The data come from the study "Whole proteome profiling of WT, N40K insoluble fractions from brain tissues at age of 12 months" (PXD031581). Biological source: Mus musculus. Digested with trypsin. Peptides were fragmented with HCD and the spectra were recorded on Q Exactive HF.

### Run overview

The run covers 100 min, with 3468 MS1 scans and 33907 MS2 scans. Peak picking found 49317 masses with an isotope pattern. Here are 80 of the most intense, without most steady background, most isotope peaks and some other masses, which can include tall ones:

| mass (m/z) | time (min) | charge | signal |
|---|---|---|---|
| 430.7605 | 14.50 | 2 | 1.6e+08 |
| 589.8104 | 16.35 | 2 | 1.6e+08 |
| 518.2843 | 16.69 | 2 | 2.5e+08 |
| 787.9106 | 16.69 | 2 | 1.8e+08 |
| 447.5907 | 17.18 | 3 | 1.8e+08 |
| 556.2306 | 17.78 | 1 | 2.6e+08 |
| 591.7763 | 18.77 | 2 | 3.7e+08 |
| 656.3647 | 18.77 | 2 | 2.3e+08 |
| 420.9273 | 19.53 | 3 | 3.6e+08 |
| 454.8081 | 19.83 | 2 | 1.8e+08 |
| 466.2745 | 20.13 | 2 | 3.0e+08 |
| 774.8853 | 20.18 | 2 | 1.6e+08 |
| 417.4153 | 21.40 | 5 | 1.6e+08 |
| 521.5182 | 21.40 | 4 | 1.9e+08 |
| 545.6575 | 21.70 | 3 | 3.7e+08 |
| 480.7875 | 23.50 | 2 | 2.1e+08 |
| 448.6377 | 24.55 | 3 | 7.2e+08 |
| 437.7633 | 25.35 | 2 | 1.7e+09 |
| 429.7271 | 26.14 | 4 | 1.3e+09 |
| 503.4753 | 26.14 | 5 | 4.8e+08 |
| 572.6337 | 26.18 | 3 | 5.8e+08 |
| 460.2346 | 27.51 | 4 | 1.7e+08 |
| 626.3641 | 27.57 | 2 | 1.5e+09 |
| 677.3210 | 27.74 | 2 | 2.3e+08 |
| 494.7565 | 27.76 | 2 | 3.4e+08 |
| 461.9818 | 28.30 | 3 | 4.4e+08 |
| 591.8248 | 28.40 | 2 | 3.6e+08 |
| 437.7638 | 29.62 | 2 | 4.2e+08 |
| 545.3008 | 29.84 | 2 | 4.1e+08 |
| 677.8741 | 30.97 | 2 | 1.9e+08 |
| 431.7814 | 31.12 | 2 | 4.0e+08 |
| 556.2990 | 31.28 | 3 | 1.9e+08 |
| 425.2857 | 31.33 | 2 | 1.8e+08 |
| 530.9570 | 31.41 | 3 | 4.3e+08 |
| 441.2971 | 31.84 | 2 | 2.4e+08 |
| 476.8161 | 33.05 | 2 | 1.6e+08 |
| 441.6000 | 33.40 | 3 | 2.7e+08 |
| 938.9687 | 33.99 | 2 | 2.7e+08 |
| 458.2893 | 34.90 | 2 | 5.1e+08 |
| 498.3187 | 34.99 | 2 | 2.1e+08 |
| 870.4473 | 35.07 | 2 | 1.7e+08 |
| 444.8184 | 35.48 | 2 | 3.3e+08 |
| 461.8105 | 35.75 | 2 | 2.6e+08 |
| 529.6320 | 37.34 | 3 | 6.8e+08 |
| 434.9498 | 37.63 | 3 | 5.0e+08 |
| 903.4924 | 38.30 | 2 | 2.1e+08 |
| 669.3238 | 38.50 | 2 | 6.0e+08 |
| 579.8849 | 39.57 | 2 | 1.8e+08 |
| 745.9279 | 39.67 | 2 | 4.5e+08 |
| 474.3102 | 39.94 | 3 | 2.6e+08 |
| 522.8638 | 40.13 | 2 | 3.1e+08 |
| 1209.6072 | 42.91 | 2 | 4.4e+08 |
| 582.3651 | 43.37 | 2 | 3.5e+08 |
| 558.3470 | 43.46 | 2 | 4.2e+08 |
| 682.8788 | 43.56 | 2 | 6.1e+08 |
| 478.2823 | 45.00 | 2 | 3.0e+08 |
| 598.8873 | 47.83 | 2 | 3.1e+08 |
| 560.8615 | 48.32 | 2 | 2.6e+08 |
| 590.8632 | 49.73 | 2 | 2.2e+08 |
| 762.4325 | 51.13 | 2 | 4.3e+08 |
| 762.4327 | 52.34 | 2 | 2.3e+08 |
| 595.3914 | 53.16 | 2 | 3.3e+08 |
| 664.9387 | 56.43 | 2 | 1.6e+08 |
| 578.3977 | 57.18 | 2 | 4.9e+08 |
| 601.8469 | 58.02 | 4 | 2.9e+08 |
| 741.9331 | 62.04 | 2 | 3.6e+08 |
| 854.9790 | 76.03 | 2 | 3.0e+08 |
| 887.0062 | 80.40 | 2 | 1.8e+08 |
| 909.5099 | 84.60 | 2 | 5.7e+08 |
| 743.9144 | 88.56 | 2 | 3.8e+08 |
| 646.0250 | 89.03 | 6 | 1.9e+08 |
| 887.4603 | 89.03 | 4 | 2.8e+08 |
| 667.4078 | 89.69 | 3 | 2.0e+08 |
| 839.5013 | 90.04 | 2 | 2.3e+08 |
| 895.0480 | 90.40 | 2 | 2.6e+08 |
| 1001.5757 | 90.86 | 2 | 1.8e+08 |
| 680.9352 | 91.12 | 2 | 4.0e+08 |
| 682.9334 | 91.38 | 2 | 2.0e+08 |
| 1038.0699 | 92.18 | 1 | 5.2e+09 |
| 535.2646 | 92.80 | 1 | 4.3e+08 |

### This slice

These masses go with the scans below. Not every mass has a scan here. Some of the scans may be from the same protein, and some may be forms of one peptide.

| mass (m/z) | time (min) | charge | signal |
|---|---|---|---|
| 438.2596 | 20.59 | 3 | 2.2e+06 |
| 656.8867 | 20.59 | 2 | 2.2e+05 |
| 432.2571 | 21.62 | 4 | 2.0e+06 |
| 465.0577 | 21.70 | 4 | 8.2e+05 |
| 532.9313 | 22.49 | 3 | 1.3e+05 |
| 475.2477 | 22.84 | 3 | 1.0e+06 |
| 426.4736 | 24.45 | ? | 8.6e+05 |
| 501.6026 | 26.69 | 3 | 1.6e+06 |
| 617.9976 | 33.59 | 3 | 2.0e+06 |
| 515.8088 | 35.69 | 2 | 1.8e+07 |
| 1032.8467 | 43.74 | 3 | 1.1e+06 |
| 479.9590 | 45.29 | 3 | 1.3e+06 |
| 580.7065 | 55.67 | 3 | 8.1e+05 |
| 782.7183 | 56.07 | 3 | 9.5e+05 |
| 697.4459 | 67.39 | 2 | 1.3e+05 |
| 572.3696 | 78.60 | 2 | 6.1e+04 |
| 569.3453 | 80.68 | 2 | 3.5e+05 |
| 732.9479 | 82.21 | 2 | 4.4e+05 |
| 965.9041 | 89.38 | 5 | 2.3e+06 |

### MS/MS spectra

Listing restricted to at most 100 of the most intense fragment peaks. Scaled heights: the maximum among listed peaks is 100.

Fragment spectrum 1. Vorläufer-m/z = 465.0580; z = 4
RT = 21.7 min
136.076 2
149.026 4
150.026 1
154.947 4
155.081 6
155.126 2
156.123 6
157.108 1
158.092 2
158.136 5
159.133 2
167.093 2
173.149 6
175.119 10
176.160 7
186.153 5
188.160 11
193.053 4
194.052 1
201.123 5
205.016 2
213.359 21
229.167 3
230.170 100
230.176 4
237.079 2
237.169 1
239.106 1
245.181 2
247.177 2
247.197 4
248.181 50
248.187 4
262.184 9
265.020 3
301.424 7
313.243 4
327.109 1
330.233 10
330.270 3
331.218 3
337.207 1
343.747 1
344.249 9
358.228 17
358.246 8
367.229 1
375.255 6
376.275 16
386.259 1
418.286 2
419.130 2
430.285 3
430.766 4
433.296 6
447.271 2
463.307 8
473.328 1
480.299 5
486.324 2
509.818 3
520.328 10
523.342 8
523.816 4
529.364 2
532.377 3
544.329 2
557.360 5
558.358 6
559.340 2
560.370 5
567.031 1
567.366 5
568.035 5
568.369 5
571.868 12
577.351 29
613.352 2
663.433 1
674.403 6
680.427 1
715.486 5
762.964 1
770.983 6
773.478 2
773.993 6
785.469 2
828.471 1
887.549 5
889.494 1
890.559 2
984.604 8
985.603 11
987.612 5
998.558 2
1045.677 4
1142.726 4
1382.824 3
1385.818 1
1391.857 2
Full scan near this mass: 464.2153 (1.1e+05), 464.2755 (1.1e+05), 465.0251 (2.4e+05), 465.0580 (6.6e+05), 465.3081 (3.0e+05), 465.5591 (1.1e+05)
Fragment assignments: tag ion 230.17; b1 358.23; y1 376.28; y6++ 571.87; a1 330.23; y2 463.31; y5++ 523.34; b2++ 358.25; b2 715.49; y5 1045.68; y6 1142.73
Suggested sequence: (tmt)-QK(tmt)PPQK(tmt)SK(tmt)
Confidence: secure, 98%
Close rivals: -
From: Myelin-associated oligodendrocyte basic protein (Mobp, Q9D2P8)

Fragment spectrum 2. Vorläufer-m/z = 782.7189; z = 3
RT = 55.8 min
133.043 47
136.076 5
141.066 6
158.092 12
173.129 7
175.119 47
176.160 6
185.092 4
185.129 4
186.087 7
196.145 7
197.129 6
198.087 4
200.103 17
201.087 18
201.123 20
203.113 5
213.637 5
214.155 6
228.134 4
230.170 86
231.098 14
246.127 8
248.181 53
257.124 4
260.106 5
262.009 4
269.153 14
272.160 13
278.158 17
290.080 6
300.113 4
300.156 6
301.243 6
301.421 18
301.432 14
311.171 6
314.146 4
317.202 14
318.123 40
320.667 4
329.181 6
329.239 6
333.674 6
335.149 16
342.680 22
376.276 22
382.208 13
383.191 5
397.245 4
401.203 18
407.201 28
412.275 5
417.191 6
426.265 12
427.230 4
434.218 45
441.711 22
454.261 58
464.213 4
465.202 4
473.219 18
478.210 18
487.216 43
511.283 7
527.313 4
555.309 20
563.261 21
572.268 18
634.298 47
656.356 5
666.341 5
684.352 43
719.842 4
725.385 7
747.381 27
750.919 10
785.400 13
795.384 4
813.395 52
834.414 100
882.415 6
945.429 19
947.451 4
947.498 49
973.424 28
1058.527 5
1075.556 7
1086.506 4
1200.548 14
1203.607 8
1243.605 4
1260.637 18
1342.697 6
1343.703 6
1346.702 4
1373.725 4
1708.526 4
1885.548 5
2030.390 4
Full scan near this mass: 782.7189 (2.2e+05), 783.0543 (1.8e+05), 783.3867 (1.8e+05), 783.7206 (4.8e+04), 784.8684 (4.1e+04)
Fragment assignments: y7 834.41; tag ion 230.17; b2 454.26; b5 813.40; y8 947.50; imm(C(cam)) 133.04; y5 634.30; y1 175.12; y3 434.22; b6++ 487.22; b4 684.35; y2-NH3 318.12; b5++ 407.20; b6 973.42; y6 747.38; b4++ 342.68; y4 563.26; IS internal 201.12; b3 555.31; a6 945.43; AE internal 201.09; b6-H2O++ 478.21; SLAE internal 401.20; b8++ 572.27; y12 1260.64; AQ internal 200.10; b3++ 278.16; y2 335.15; TE internal 231.10; b1 317.20; b3-H2O++ 269.15; b9 1200.55; SLA internal 272.16; a5 785.40; y1-NH3 158.09; a2 426.27; y11 1203.61; y9 1075.56; IS-CO internal 173.13; GGA internal 186.09; AEV internal 300.16; EC(cam) internal 290.08; QIS-H2O internal 311.17; QIS internal 329.18; b4-H2O++ 333.67; y3-NH3 417.19; y9-NH3 1058.53; a4 656.36; VC(cam) internal 260.11; b4-H2O 666.34; LGG internal 228.13; GGAQ internal 314.15; b7 1086.51; a3 527.31; GAQ internal 257.12; b5-H2O 795.38; LA internal 185.13; y12-NH3 1243.61; y13 1373.73
Suggested sequence: (tmt)-SHTEEC(cam)LGGAQISLAEVC(cam)R
Confidence: secure, 99%
Close rivals: -
From: Protein KIBRA (Wwc1, Q5SXA9)

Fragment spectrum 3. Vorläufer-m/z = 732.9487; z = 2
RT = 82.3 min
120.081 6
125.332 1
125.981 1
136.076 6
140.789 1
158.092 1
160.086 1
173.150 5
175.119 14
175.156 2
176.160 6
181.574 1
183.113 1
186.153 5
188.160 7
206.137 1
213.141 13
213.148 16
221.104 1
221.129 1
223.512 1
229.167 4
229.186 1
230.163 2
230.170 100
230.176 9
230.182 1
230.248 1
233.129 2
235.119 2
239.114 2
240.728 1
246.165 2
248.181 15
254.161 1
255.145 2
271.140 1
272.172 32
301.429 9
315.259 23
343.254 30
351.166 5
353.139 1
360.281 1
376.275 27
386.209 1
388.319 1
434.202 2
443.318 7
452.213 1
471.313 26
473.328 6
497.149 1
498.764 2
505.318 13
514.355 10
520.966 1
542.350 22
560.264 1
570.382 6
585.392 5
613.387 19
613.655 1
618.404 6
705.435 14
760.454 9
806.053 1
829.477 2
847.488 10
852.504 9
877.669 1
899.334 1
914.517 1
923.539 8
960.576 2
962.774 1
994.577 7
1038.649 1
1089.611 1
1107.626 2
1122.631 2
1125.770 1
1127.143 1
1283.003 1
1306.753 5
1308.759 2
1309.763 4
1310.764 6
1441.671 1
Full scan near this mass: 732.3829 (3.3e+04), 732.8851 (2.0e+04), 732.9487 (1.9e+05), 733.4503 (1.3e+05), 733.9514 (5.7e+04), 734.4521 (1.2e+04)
Fragment assignments: tag ion 230.17; b1 343.25; y1 376.28; b2 471.31; a1 315.26; b3 542.35; b4 613.39; y4 705.44; y2 505.32; a3 514.36; b6 847.49; y5 852.50; b5 760.45; y6 923.54; y7 994.58; a2 443.32; imm(F) 120.08; y3 618.40; a4 585.39; b6-H2O 829.48; y8 1122.63; b7 960.58; b8 1089.61; QAA internal 271.14
Suggested sequence: (tmt)-LQAAFSLEK(tmt)
Confidence: secure, 99%
Close rivals: -
From: COMM domain-containing protein 10 (Commd10, Q8JZY2)

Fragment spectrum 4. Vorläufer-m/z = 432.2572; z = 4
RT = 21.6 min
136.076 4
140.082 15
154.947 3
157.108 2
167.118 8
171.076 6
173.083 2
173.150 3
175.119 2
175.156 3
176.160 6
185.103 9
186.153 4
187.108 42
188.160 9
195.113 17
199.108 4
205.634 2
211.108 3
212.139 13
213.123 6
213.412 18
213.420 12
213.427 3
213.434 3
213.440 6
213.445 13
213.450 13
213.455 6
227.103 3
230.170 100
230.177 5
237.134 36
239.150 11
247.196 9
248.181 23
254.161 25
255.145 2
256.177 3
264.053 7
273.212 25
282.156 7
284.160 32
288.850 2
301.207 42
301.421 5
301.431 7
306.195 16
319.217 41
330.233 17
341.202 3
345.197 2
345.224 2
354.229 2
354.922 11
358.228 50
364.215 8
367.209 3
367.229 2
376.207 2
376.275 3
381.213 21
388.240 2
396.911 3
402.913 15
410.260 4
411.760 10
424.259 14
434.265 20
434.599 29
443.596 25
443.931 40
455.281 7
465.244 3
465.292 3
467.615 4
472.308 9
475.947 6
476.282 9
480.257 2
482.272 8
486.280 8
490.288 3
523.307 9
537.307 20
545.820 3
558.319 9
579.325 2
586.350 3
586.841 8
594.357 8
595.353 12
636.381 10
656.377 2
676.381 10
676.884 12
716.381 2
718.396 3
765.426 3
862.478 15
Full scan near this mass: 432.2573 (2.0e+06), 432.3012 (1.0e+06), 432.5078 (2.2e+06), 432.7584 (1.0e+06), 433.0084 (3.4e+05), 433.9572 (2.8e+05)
Fragment assignments: tag ion 230.17; b1 358.23; y2 187.11; y3 284.16; y4 381.21; a1 330.23; b3++ 306.20; y8 862.48; b5-NH3++ 424.26; b8++ 595.35; y12-NH3++ 13C 676.88; y12-NH3++ 676.38; y6 636.38; y10++ 558.32; RPEV internal 482.27; b7+++ 364.22; b8-NH3++ 586.84; b3-NH3 594.36; b2 455.28; RPR internal 410.26; b8-H2O++ 586.35; b7++ 545.82; y7 765.43; PRPE internal 480.26; b5+++ 288.85; PRPEV internal 579.33
Suggested sequence: (tmt)-QPRPRPEVRPPPA
Confidence: secure, 99%
Close rivals: -
From: Myelin-associated oligodendrocyte basic protein (Mobp, Q9D2P8)

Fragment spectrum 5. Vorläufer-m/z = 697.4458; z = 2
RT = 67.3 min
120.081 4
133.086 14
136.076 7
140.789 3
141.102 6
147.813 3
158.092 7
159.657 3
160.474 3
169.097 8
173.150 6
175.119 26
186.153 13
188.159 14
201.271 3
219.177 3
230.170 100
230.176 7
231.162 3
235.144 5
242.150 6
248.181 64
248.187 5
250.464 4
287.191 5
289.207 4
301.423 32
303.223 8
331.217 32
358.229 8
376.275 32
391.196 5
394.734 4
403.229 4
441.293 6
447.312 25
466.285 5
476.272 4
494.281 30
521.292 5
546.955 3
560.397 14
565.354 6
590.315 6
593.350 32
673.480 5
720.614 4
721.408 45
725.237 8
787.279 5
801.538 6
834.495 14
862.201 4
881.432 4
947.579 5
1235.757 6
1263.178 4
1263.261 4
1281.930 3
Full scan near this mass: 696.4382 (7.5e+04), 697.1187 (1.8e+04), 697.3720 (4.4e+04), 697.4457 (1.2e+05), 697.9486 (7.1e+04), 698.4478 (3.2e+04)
Fragment assignments: tag ion 230.17; b4 721.41; y1 376.28; b1 331.22; b3 593.35; b2 494.28; y2 447.31; y3 560.40; b5 834.50; a1 303.22; imm(Y) 136.08; a3 565.35; y5 801.54; YVQ internal 391.20; y4 673.48; a2 466.29; b6 947.58; b2-H2O 476.27
Suggested sequence: (tmt)-TYVQIIAK(tmt)
Confidence: secure, 99%
Close rivals: -
From: Phospholipid-transporting ATPase ABCA1 (Abca1, P41233)

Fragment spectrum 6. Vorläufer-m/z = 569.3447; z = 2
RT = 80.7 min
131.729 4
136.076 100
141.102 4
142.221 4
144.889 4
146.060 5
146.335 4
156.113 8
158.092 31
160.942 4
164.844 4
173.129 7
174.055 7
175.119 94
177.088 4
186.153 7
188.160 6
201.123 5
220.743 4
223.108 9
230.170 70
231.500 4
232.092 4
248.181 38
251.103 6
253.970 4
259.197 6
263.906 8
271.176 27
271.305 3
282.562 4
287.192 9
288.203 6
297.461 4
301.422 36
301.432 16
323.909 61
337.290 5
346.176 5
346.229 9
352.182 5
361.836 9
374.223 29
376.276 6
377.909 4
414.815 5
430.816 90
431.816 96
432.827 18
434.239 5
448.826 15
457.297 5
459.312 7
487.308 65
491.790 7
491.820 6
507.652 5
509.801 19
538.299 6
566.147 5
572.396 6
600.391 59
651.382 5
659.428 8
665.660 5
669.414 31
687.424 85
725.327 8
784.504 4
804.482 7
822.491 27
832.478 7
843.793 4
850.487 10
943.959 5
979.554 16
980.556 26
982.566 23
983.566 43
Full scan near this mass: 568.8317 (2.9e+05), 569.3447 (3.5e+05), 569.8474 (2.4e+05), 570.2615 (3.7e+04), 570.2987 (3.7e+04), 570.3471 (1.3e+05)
Fragment assignments: imm(Y) 136.08; y1 175.12; b5 687.42; tag ion 230.17; b3 487.31; b4 600.39; y1-NH3 158.09; b5-H2O 669.41; b2 374.22; a6 822.49; y2-NH3 271.18; b6 850.49; SY-CO internal 223.11; a2 346.23; b1 287.19; a5 659.43; b6-H2O 832.48; a3 459.31; SI-CO internal 173.13; y4 538.30; y2 288.20; SY internal 251.10; a1 259.20; a4 572.40; SI internal 201.12; y5 651.38; y3-NH3 434.24
Suggested sequence: (tmt)-GSILSYLR
Confidence: secure, 99%
Close rivals: -
From: Nardilysin (Nrdc, Q8BHG1)

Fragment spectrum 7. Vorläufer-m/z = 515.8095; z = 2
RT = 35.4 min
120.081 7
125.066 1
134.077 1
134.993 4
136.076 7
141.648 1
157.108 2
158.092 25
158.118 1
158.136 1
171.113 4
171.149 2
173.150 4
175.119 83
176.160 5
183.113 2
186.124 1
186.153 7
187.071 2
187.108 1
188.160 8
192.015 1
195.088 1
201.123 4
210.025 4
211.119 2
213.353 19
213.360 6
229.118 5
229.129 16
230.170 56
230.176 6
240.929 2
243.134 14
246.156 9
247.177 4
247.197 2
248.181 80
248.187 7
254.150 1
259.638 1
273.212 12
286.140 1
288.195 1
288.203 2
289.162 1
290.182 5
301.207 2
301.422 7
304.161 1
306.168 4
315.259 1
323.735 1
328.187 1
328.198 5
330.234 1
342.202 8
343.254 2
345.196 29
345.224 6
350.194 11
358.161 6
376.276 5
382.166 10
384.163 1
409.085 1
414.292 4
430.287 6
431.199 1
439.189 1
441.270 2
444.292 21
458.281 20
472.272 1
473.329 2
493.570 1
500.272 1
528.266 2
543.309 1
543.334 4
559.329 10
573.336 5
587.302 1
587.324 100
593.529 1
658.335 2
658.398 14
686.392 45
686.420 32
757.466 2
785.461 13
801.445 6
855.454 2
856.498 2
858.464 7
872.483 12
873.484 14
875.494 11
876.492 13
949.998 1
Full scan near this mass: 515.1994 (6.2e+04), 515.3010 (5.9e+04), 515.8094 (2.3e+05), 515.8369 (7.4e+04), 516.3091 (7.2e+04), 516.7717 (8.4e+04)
Fragment assignments: b3 587.32; y1 175.12; tag ion 230.17; b4 686.39; y6 686.42; b1 345.20; y1-NH3 158.09; y4 444.29; b2 458.28; y2-NH3 229.13; a4 658.40; LE internal 243.13; b5 785.46; a3 559.33; y2 246.16; LEV internal 342.20; y3 345.22; a2 430.29; y3-NH3 328.20; EV internal 229.12; y5 573.34; EV-CO internal 201.12; VA internal 171.11; a5 757.47; LEVV internal 441.27; y1-H2O 157.11; b6 856.50; EVV internal 328.19
Suggested sequence: (tmt)-DLEVVAR
Confidence: secure, 99%
Close rivals: -
From: Excitatory amino acid transporter 2 (Slc1a2, P43006)

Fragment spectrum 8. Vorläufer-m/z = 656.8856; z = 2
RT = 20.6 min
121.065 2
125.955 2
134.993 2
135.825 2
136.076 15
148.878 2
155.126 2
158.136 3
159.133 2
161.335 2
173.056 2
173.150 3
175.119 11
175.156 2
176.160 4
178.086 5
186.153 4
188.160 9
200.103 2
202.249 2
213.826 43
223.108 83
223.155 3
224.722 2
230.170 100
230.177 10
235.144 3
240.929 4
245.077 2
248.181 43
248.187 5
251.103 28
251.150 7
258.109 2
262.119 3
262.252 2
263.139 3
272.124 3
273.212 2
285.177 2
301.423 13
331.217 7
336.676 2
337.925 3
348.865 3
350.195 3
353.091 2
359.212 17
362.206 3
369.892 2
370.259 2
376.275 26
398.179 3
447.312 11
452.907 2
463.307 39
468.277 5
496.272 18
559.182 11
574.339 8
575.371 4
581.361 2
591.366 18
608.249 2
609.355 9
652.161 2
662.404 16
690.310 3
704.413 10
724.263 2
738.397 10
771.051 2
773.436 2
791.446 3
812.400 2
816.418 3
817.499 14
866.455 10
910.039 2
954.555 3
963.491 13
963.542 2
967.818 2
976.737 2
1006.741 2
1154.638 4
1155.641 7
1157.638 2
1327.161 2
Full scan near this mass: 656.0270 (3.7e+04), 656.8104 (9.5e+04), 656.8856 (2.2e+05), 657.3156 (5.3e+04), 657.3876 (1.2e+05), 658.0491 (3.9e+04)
Fragment assignments: tag ion 230.17; y1 376.28; b2 496.27; b1 359.21; y5 817.50; y2 447.31; y4 704.41; b5 866.46; b4 738.40; b3 609.36; a1 331.22; a2 468.28; y3 575.37; y6 954.56; a3 581.36
Suggested sequence: (tmt)-EHLEQAK(tmt)
Confidence: secure, 99%
Close rivals: -
From: Protein KIBRA (Wwc1, Q5SXA9)

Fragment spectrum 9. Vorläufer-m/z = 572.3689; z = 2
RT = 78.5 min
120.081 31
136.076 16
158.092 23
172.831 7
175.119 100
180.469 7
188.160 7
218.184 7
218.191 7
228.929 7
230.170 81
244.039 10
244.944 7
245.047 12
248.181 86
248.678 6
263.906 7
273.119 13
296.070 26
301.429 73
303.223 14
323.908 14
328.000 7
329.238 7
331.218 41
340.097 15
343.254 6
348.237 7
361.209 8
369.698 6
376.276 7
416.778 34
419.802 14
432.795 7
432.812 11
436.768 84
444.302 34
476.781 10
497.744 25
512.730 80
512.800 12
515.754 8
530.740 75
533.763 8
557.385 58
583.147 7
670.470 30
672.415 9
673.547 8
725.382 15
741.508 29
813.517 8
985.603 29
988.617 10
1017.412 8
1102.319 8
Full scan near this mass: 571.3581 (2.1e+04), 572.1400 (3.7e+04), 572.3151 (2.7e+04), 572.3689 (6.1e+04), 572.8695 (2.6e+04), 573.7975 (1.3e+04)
Fragment assignments: y1 175.12; tag ion 230.17; b3 557.39; b1 331.22; b2 444.30; b4 670.47; b5 741.51; y1-NH3 158.09; a1 303.22; y2-NH3 273.12; y7 813.52
Suggested sequence: (tmt)-TLLLAIDR
Confidence: favoured, 80%
Close rivals: -
From: SID1 transmembrane family member 2 (Sidt2, Q8CIF6), if the peptide is right

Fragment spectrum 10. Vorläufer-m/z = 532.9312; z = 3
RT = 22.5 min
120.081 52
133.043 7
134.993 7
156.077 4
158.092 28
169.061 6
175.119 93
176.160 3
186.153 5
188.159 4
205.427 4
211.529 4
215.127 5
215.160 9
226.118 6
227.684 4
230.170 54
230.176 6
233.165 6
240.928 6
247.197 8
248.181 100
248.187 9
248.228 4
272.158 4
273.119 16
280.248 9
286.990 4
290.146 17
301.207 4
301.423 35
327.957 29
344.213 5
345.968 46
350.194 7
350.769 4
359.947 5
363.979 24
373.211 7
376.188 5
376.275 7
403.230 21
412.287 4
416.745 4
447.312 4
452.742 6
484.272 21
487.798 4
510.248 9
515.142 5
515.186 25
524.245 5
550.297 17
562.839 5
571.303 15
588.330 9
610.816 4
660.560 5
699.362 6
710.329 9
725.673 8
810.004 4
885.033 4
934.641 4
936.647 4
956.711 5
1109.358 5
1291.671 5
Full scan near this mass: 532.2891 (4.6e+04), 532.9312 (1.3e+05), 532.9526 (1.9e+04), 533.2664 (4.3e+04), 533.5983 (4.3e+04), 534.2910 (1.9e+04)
Fragment assignments: y1 175.12; tag ion 230.17; imm(F) 120.08; y1-NH3 158.09; y3 403.23; b2-NH3 484.27; y2 290.15; y4 550.30; y2-NH3 273.12; b3-NH3 571.30; y5 710.33; b3 588.33; imm(C(cam)) 133.04; b4-NH3 699.36; b7++ 524.25; FID internal 376.19
Suggested sequence: (tmt)-RDSQGNC(cam)FIDR
Confidence: probable, 95%
Close rivals: -
From: BTB/POZ domain-containing protein KCTD21 (Kctd21, Q3URF8)

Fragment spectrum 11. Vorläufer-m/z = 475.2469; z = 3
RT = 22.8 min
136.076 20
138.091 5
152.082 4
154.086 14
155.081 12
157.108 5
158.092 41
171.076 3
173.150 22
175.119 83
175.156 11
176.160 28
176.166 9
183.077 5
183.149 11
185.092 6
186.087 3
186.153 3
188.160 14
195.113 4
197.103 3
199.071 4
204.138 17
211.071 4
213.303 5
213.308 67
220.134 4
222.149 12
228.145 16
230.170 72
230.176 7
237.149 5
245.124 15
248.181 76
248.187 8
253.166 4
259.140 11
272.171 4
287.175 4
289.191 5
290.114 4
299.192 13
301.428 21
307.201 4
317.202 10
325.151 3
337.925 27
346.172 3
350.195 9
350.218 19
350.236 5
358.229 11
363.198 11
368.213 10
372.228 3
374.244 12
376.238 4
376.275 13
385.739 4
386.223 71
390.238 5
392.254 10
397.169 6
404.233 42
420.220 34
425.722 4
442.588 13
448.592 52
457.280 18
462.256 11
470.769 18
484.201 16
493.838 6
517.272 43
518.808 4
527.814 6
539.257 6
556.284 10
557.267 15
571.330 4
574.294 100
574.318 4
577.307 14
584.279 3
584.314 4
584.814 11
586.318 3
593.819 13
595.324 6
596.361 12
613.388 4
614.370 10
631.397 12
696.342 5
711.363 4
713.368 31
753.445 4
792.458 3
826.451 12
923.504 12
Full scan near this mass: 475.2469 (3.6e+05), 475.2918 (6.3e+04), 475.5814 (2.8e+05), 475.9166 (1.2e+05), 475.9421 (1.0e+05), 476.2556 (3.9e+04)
Fragment assignments: y6 574.29; y1 175.12; tag ion 230.17; b2-H3PO4 386.22; y5 517.27; y1-NH3 158.09; y4 420.22; y7-NH3 713.37; y9++ 470.77; b2 484.20; y6-NH3 557.27; y2-NH3 245.12; precursor-H3PO4+++ 442.59; y9-NH3 923.50; y8-NH3 826.45; b4-H3PO4 596.36; y9-NH3++ 462.26; y3 363.20; y5++ 259.14; b1 317.20; y6-H2O 556.28; y1-H2O 157.11; b5++ 425.72; y3-NH3 346.17
Suggested sequence: (tmt)-SS(ph)PLRGPGTSR
Confidence: favoured, 80%
Close rivals: (tmt)-S(ph)SPLRGPGTSR (outside chance, 15%)
From: Myelin-associated oligodendrocyte basic protein (Mobp, Q9D2P8)

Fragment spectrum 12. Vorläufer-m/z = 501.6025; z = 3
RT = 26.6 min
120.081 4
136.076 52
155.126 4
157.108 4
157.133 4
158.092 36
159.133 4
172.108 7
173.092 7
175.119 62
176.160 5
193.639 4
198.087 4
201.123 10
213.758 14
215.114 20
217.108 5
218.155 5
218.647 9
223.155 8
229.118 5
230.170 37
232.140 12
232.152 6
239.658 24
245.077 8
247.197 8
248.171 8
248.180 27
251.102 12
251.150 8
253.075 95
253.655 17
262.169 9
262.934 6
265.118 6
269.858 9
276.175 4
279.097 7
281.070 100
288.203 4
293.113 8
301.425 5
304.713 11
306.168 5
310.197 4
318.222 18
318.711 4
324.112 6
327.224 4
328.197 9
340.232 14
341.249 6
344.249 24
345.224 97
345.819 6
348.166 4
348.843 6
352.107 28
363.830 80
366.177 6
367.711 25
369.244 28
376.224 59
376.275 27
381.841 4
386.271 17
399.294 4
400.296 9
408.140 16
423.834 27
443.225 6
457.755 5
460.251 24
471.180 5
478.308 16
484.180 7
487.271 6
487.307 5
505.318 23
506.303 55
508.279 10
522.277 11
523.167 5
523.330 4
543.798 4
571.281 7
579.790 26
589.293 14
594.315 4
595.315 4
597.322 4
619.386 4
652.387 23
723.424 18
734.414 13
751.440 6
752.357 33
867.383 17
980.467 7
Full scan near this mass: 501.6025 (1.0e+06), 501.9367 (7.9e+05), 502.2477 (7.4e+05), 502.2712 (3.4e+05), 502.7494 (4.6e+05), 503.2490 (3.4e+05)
Fragment assignments: y3 345.22; y1 175.12; b4++ 376.22; b2-NH3 506.30; imm(Y) 136.08; tag ion 230.17; y1-NH3 158.09; y6 752.36; b7++ 579.79; b4-NH3++ 367.71; y4 460.25; b2-H2O 505.32; y2-NH3 215.11; b1 386.27; y7 867.38; b2-NH3++ 253.66; DYE internal 408.14; y5 589.29; b4-NH3 734.41; DY-CO internal 251.10; y2 232.14; b6++ 522.28; LD-CO internal 201.12; y3-NH3 328.20; b2++ 262.17; HL-CO internal 223.16; HL internal 251.15; ED internal 245.08; YE internal 293.11; y8 980.47; y5-H2O 571.28; DY internal 279.10; YE-CO internal 265.12; HLD internal 366.18; y4-NH3 443.23; b4 751.44; b5++ 457.76; LD internal 229.12; DYED internal 523.17; b1++ 193.64; b2 523.33; b3-NH3 619.39; b3++ 318.71; y1-H2O 157.11; b3-NH3++ 310.20
Suggested sequence: (tmt)-RHLDYEDLGR
Confidence: secure, 99%
Close rivals: -
From: Cholesterol 24-hydroxylase (Cyp46a1, Q9WVK8)

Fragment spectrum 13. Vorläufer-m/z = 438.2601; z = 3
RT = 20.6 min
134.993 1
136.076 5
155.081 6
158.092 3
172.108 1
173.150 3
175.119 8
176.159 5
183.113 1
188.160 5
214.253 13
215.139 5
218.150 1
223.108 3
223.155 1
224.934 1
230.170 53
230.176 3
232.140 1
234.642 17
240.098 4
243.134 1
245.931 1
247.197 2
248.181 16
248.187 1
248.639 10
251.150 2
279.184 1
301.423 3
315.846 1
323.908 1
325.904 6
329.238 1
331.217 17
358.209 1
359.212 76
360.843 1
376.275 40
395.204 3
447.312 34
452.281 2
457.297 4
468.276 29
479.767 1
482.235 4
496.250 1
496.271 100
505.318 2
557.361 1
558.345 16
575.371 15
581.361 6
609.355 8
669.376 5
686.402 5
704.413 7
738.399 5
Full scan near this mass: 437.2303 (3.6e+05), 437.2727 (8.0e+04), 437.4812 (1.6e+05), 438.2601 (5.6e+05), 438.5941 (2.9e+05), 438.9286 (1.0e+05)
Same neutral mass as scan 8, at another charge and at about the same time. Recurring here: scan 8's b1, b2, b3, b4, y1, y2, y3 and y4.
Fragment assignments: b2 496.27; b1 359.21; tag ion 230.17; y1 376.28; y2 447.31; a2 468.28; a1 331.22; y3-NH3 558.35; y3 575.37; b2++ 248.64; b3 609.36; y4 704.41; a3 581.36; LE-CO internal 215.14; y4-H2O 686.40; b4 738.40; HL internal 251.15; LE internal 243.13; HL-CO internal 223.16; y3-H2O 557.36
Suggested sequence: (tmt)-EHLEQAK(tmt)
Confidence: secure, 99%
Close rivals: -
From: Protein KIBRA (Wwc1, Q5SXA9)

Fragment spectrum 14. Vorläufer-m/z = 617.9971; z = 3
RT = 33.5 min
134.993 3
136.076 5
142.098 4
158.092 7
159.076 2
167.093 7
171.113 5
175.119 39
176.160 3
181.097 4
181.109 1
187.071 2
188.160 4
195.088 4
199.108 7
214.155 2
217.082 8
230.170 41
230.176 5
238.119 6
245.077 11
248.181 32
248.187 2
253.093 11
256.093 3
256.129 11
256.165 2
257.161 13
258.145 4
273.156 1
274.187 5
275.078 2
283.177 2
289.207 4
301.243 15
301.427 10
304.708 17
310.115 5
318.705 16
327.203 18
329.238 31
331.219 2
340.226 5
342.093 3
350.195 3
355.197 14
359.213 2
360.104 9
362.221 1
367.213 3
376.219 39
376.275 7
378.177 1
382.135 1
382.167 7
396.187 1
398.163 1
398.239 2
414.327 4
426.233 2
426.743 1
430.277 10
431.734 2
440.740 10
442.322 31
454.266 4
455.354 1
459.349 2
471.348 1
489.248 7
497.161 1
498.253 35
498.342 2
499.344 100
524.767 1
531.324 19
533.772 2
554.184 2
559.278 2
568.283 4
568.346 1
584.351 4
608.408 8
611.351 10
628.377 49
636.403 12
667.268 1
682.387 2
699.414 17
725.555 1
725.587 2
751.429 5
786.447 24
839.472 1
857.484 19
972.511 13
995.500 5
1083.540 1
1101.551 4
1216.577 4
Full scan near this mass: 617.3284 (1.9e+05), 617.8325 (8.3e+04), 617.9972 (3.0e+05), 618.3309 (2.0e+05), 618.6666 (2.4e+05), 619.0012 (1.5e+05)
Fragment assignments: b3 499.34; y6 628.38; tag ion 230.17; y1 175.12; b5++ 376.22; b7++ 498.25; b2 442.32; b1 329.24; y8 786.45; y9 857.48; y5 531.32; y7 699.41; b4++ 318.71; a1 301.24; PTGV internal 355.20; y2-NH3 257.16; y10 972.51; b4 636.40; DE internal 245.08; SAP internal 256.13; HD internal 253.09; y4 430.28; y6-NH3 611.35; b6++ 440.74; DED internal 360.10; DE-CO internal 217.08; a4 608.41; y1-NH3 158.09; PT internal 199.11; b7-H2O++ 489.25; GH-CO internal 167.09; SAP-H2O internal 238.12; IG internal 171.11; b5 751.43; b7 995.50; y2 274.19; GHD internal 310.12; a2 414.33; b9-H2O++ 568.28; TGV internal 258.15; y12 1216.58; y11 1101.55; PTGVV internal 454.27; PT-H2O internal 181.10; GH internal 195.09; DED-H2O internal 342.09; b5-H2O++ 367.21; AS internal 159.08; GVV internal 256.17; b8++ 533.77; DA internal 187.07; b6-H2O++ 431.73; y7-NH3 682.39; b8-H2O++ 524.77; HDE internal 382.14; a3 471.35; y9-H2O 839.47; y11-H2O 1083.54; HDED internal 497.16
Suggested sequence: (tmt)-VIGHDEDASAPTGVVR
Confidence: secure, 99%
Close rivals: -
From: Immunity-related GTPase family M protein 1 (Irgm1, Q60766)

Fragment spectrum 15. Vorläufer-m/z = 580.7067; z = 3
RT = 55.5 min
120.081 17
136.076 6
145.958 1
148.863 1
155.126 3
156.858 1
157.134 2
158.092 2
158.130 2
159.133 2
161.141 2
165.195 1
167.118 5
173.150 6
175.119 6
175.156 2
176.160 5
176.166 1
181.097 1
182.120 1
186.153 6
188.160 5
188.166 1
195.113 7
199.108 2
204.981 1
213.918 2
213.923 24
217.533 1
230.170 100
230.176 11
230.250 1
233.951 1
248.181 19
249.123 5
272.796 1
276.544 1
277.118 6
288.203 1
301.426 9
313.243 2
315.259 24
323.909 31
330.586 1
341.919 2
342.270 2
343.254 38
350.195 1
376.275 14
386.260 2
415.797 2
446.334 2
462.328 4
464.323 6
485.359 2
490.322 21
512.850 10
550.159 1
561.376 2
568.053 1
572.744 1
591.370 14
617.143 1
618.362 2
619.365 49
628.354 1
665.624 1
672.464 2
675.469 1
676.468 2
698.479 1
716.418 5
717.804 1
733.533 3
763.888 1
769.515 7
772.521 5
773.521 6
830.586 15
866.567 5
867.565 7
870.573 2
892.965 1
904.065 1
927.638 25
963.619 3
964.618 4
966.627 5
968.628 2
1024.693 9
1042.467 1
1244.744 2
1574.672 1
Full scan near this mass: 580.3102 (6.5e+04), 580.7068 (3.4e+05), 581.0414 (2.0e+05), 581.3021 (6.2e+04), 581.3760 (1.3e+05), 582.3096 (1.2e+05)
Fragment assignments: tag ion 230.17; b3 619.37; b1 343.25; y4 927.64; a1 315.26; b2 490.32; imm(F) 120.08; y3 830.59; a3 591.37; y1 376.28; y5++ 512.85; y5 1024.69; PP internal 195.11; y4++ 464.32; FE internal 277.12; b4 716.42; PP-CO internal 167.12; FE-CO internal 249.12; a2 462.33; y2 733.53; y3++ 415.80; y6++ 561.38
Suggested sequence: (tmt)-IFEPPPPK(tmt)K(tmt)
Confidence: secure, 99%
Close rivals: -
From: ATP-dependent RNA helicase DHX15 (Dhx15, O35286)

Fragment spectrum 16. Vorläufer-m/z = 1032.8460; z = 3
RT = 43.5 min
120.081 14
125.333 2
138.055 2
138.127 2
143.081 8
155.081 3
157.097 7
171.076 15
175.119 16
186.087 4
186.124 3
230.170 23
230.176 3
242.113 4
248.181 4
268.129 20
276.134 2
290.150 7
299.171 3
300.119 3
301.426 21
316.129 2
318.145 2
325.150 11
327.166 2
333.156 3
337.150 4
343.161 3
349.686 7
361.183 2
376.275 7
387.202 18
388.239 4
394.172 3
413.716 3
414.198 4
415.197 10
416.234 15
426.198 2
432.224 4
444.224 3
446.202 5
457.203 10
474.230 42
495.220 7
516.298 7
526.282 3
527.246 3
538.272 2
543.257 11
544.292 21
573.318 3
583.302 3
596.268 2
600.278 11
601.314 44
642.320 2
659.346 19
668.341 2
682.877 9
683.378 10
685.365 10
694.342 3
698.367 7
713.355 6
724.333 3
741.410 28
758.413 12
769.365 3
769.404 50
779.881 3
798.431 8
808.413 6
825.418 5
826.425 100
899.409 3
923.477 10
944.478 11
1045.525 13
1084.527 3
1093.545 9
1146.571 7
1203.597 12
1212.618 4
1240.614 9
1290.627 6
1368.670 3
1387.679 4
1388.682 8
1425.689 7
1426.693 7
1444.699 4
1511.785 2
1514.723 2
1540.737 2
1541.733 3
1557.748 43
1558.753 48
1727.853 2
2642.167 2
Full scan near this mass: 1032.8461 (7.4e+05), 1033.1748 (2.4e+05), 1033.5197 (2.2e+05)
Fragment assignments: nothing assigned
Suggested sequence: no peptide assigned

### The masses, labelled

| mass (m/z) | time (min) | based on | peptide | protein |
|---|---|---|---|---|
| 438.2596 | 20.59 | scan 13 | (tmt)-EHLEQAK(tmt) | Wwc1 |
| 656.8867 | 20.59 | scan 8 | (tmt)-EHLEQAK(tmt) | Wwc1 |
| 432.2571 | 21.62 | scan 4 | (tmt)-QPRPRPEVRPPPA | Mobp |
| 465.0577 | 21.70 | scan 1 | (tmt)-QK(tmt)PPQK(tmt)SK(tmt) | Mobp |
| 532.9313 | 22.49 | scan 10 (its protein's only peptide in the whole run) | (tmt)-RDSQGNC(cam)FIDR | Kctd21 (rests on one peptide) |
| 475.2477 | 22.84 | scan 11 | (tmt)-SS(ph)PLRGPGTSR (site uncertain) | Mobp |
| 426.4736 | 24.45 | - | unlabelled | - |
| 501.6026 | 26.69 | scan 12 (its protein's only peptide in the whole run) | (tmt)-RHLDYEDLGR | Cyp46a1 (rests on one peptide) |
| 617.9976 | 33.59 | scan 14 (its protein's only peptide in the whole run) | (tmt)-VIGHDEDASAPTGVVR | Irgm1 (rests on one peptide) |
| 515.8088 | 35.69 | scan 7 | (tmt)-DLEVVAR | Slc1a2 |
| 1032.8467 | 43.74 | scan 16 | unlabelled | - |
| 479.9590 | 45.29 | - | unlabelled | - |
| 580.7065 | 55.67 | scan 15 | (tmt)-IFEPPPPK(tmt)K(tmt) | Dhx15 |
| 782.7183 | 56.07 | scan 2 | (tmt)-SHTEEC(cam)LGGAQISLAEVC(cam)R | Wwc1 |
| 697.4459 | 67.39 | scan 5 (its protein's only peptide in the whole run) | (tmt)-TYVQIIAK(tmt) | Abca1 (rests on one peptide) |
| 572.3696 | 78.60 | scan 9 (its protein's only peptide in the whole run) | (tmt)-TLLLAIDR (uncertain) | Sidt2, if the peptide is right (rests on one peptide) |
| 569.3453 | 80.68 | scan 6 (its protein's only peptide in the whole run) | (tmt)-GSILSYLR | Nrdc (rests on one peptide) |
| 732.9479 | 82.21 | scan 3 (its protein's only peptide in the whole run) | (tmt)-LQAAFSLEK(tmt) | Commd10 (rests on one peptide) |
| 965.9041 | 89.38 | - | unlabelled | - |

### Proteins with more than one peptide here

- Scans 1, 4 and 11: 3 peptides of Myelin-associated oligodendrocyte basic protein (Mobp, Q9D2P8). These scans cover residues 123-135, 137-144 and 149-159 of its 170 residues.
- Scans 2, 8 and 13: 2 peptides of Protein KIBRA (Wwc1, Q5SXA9). These scans cover residues 755-773 and 1009-1015 of its 1104 residues.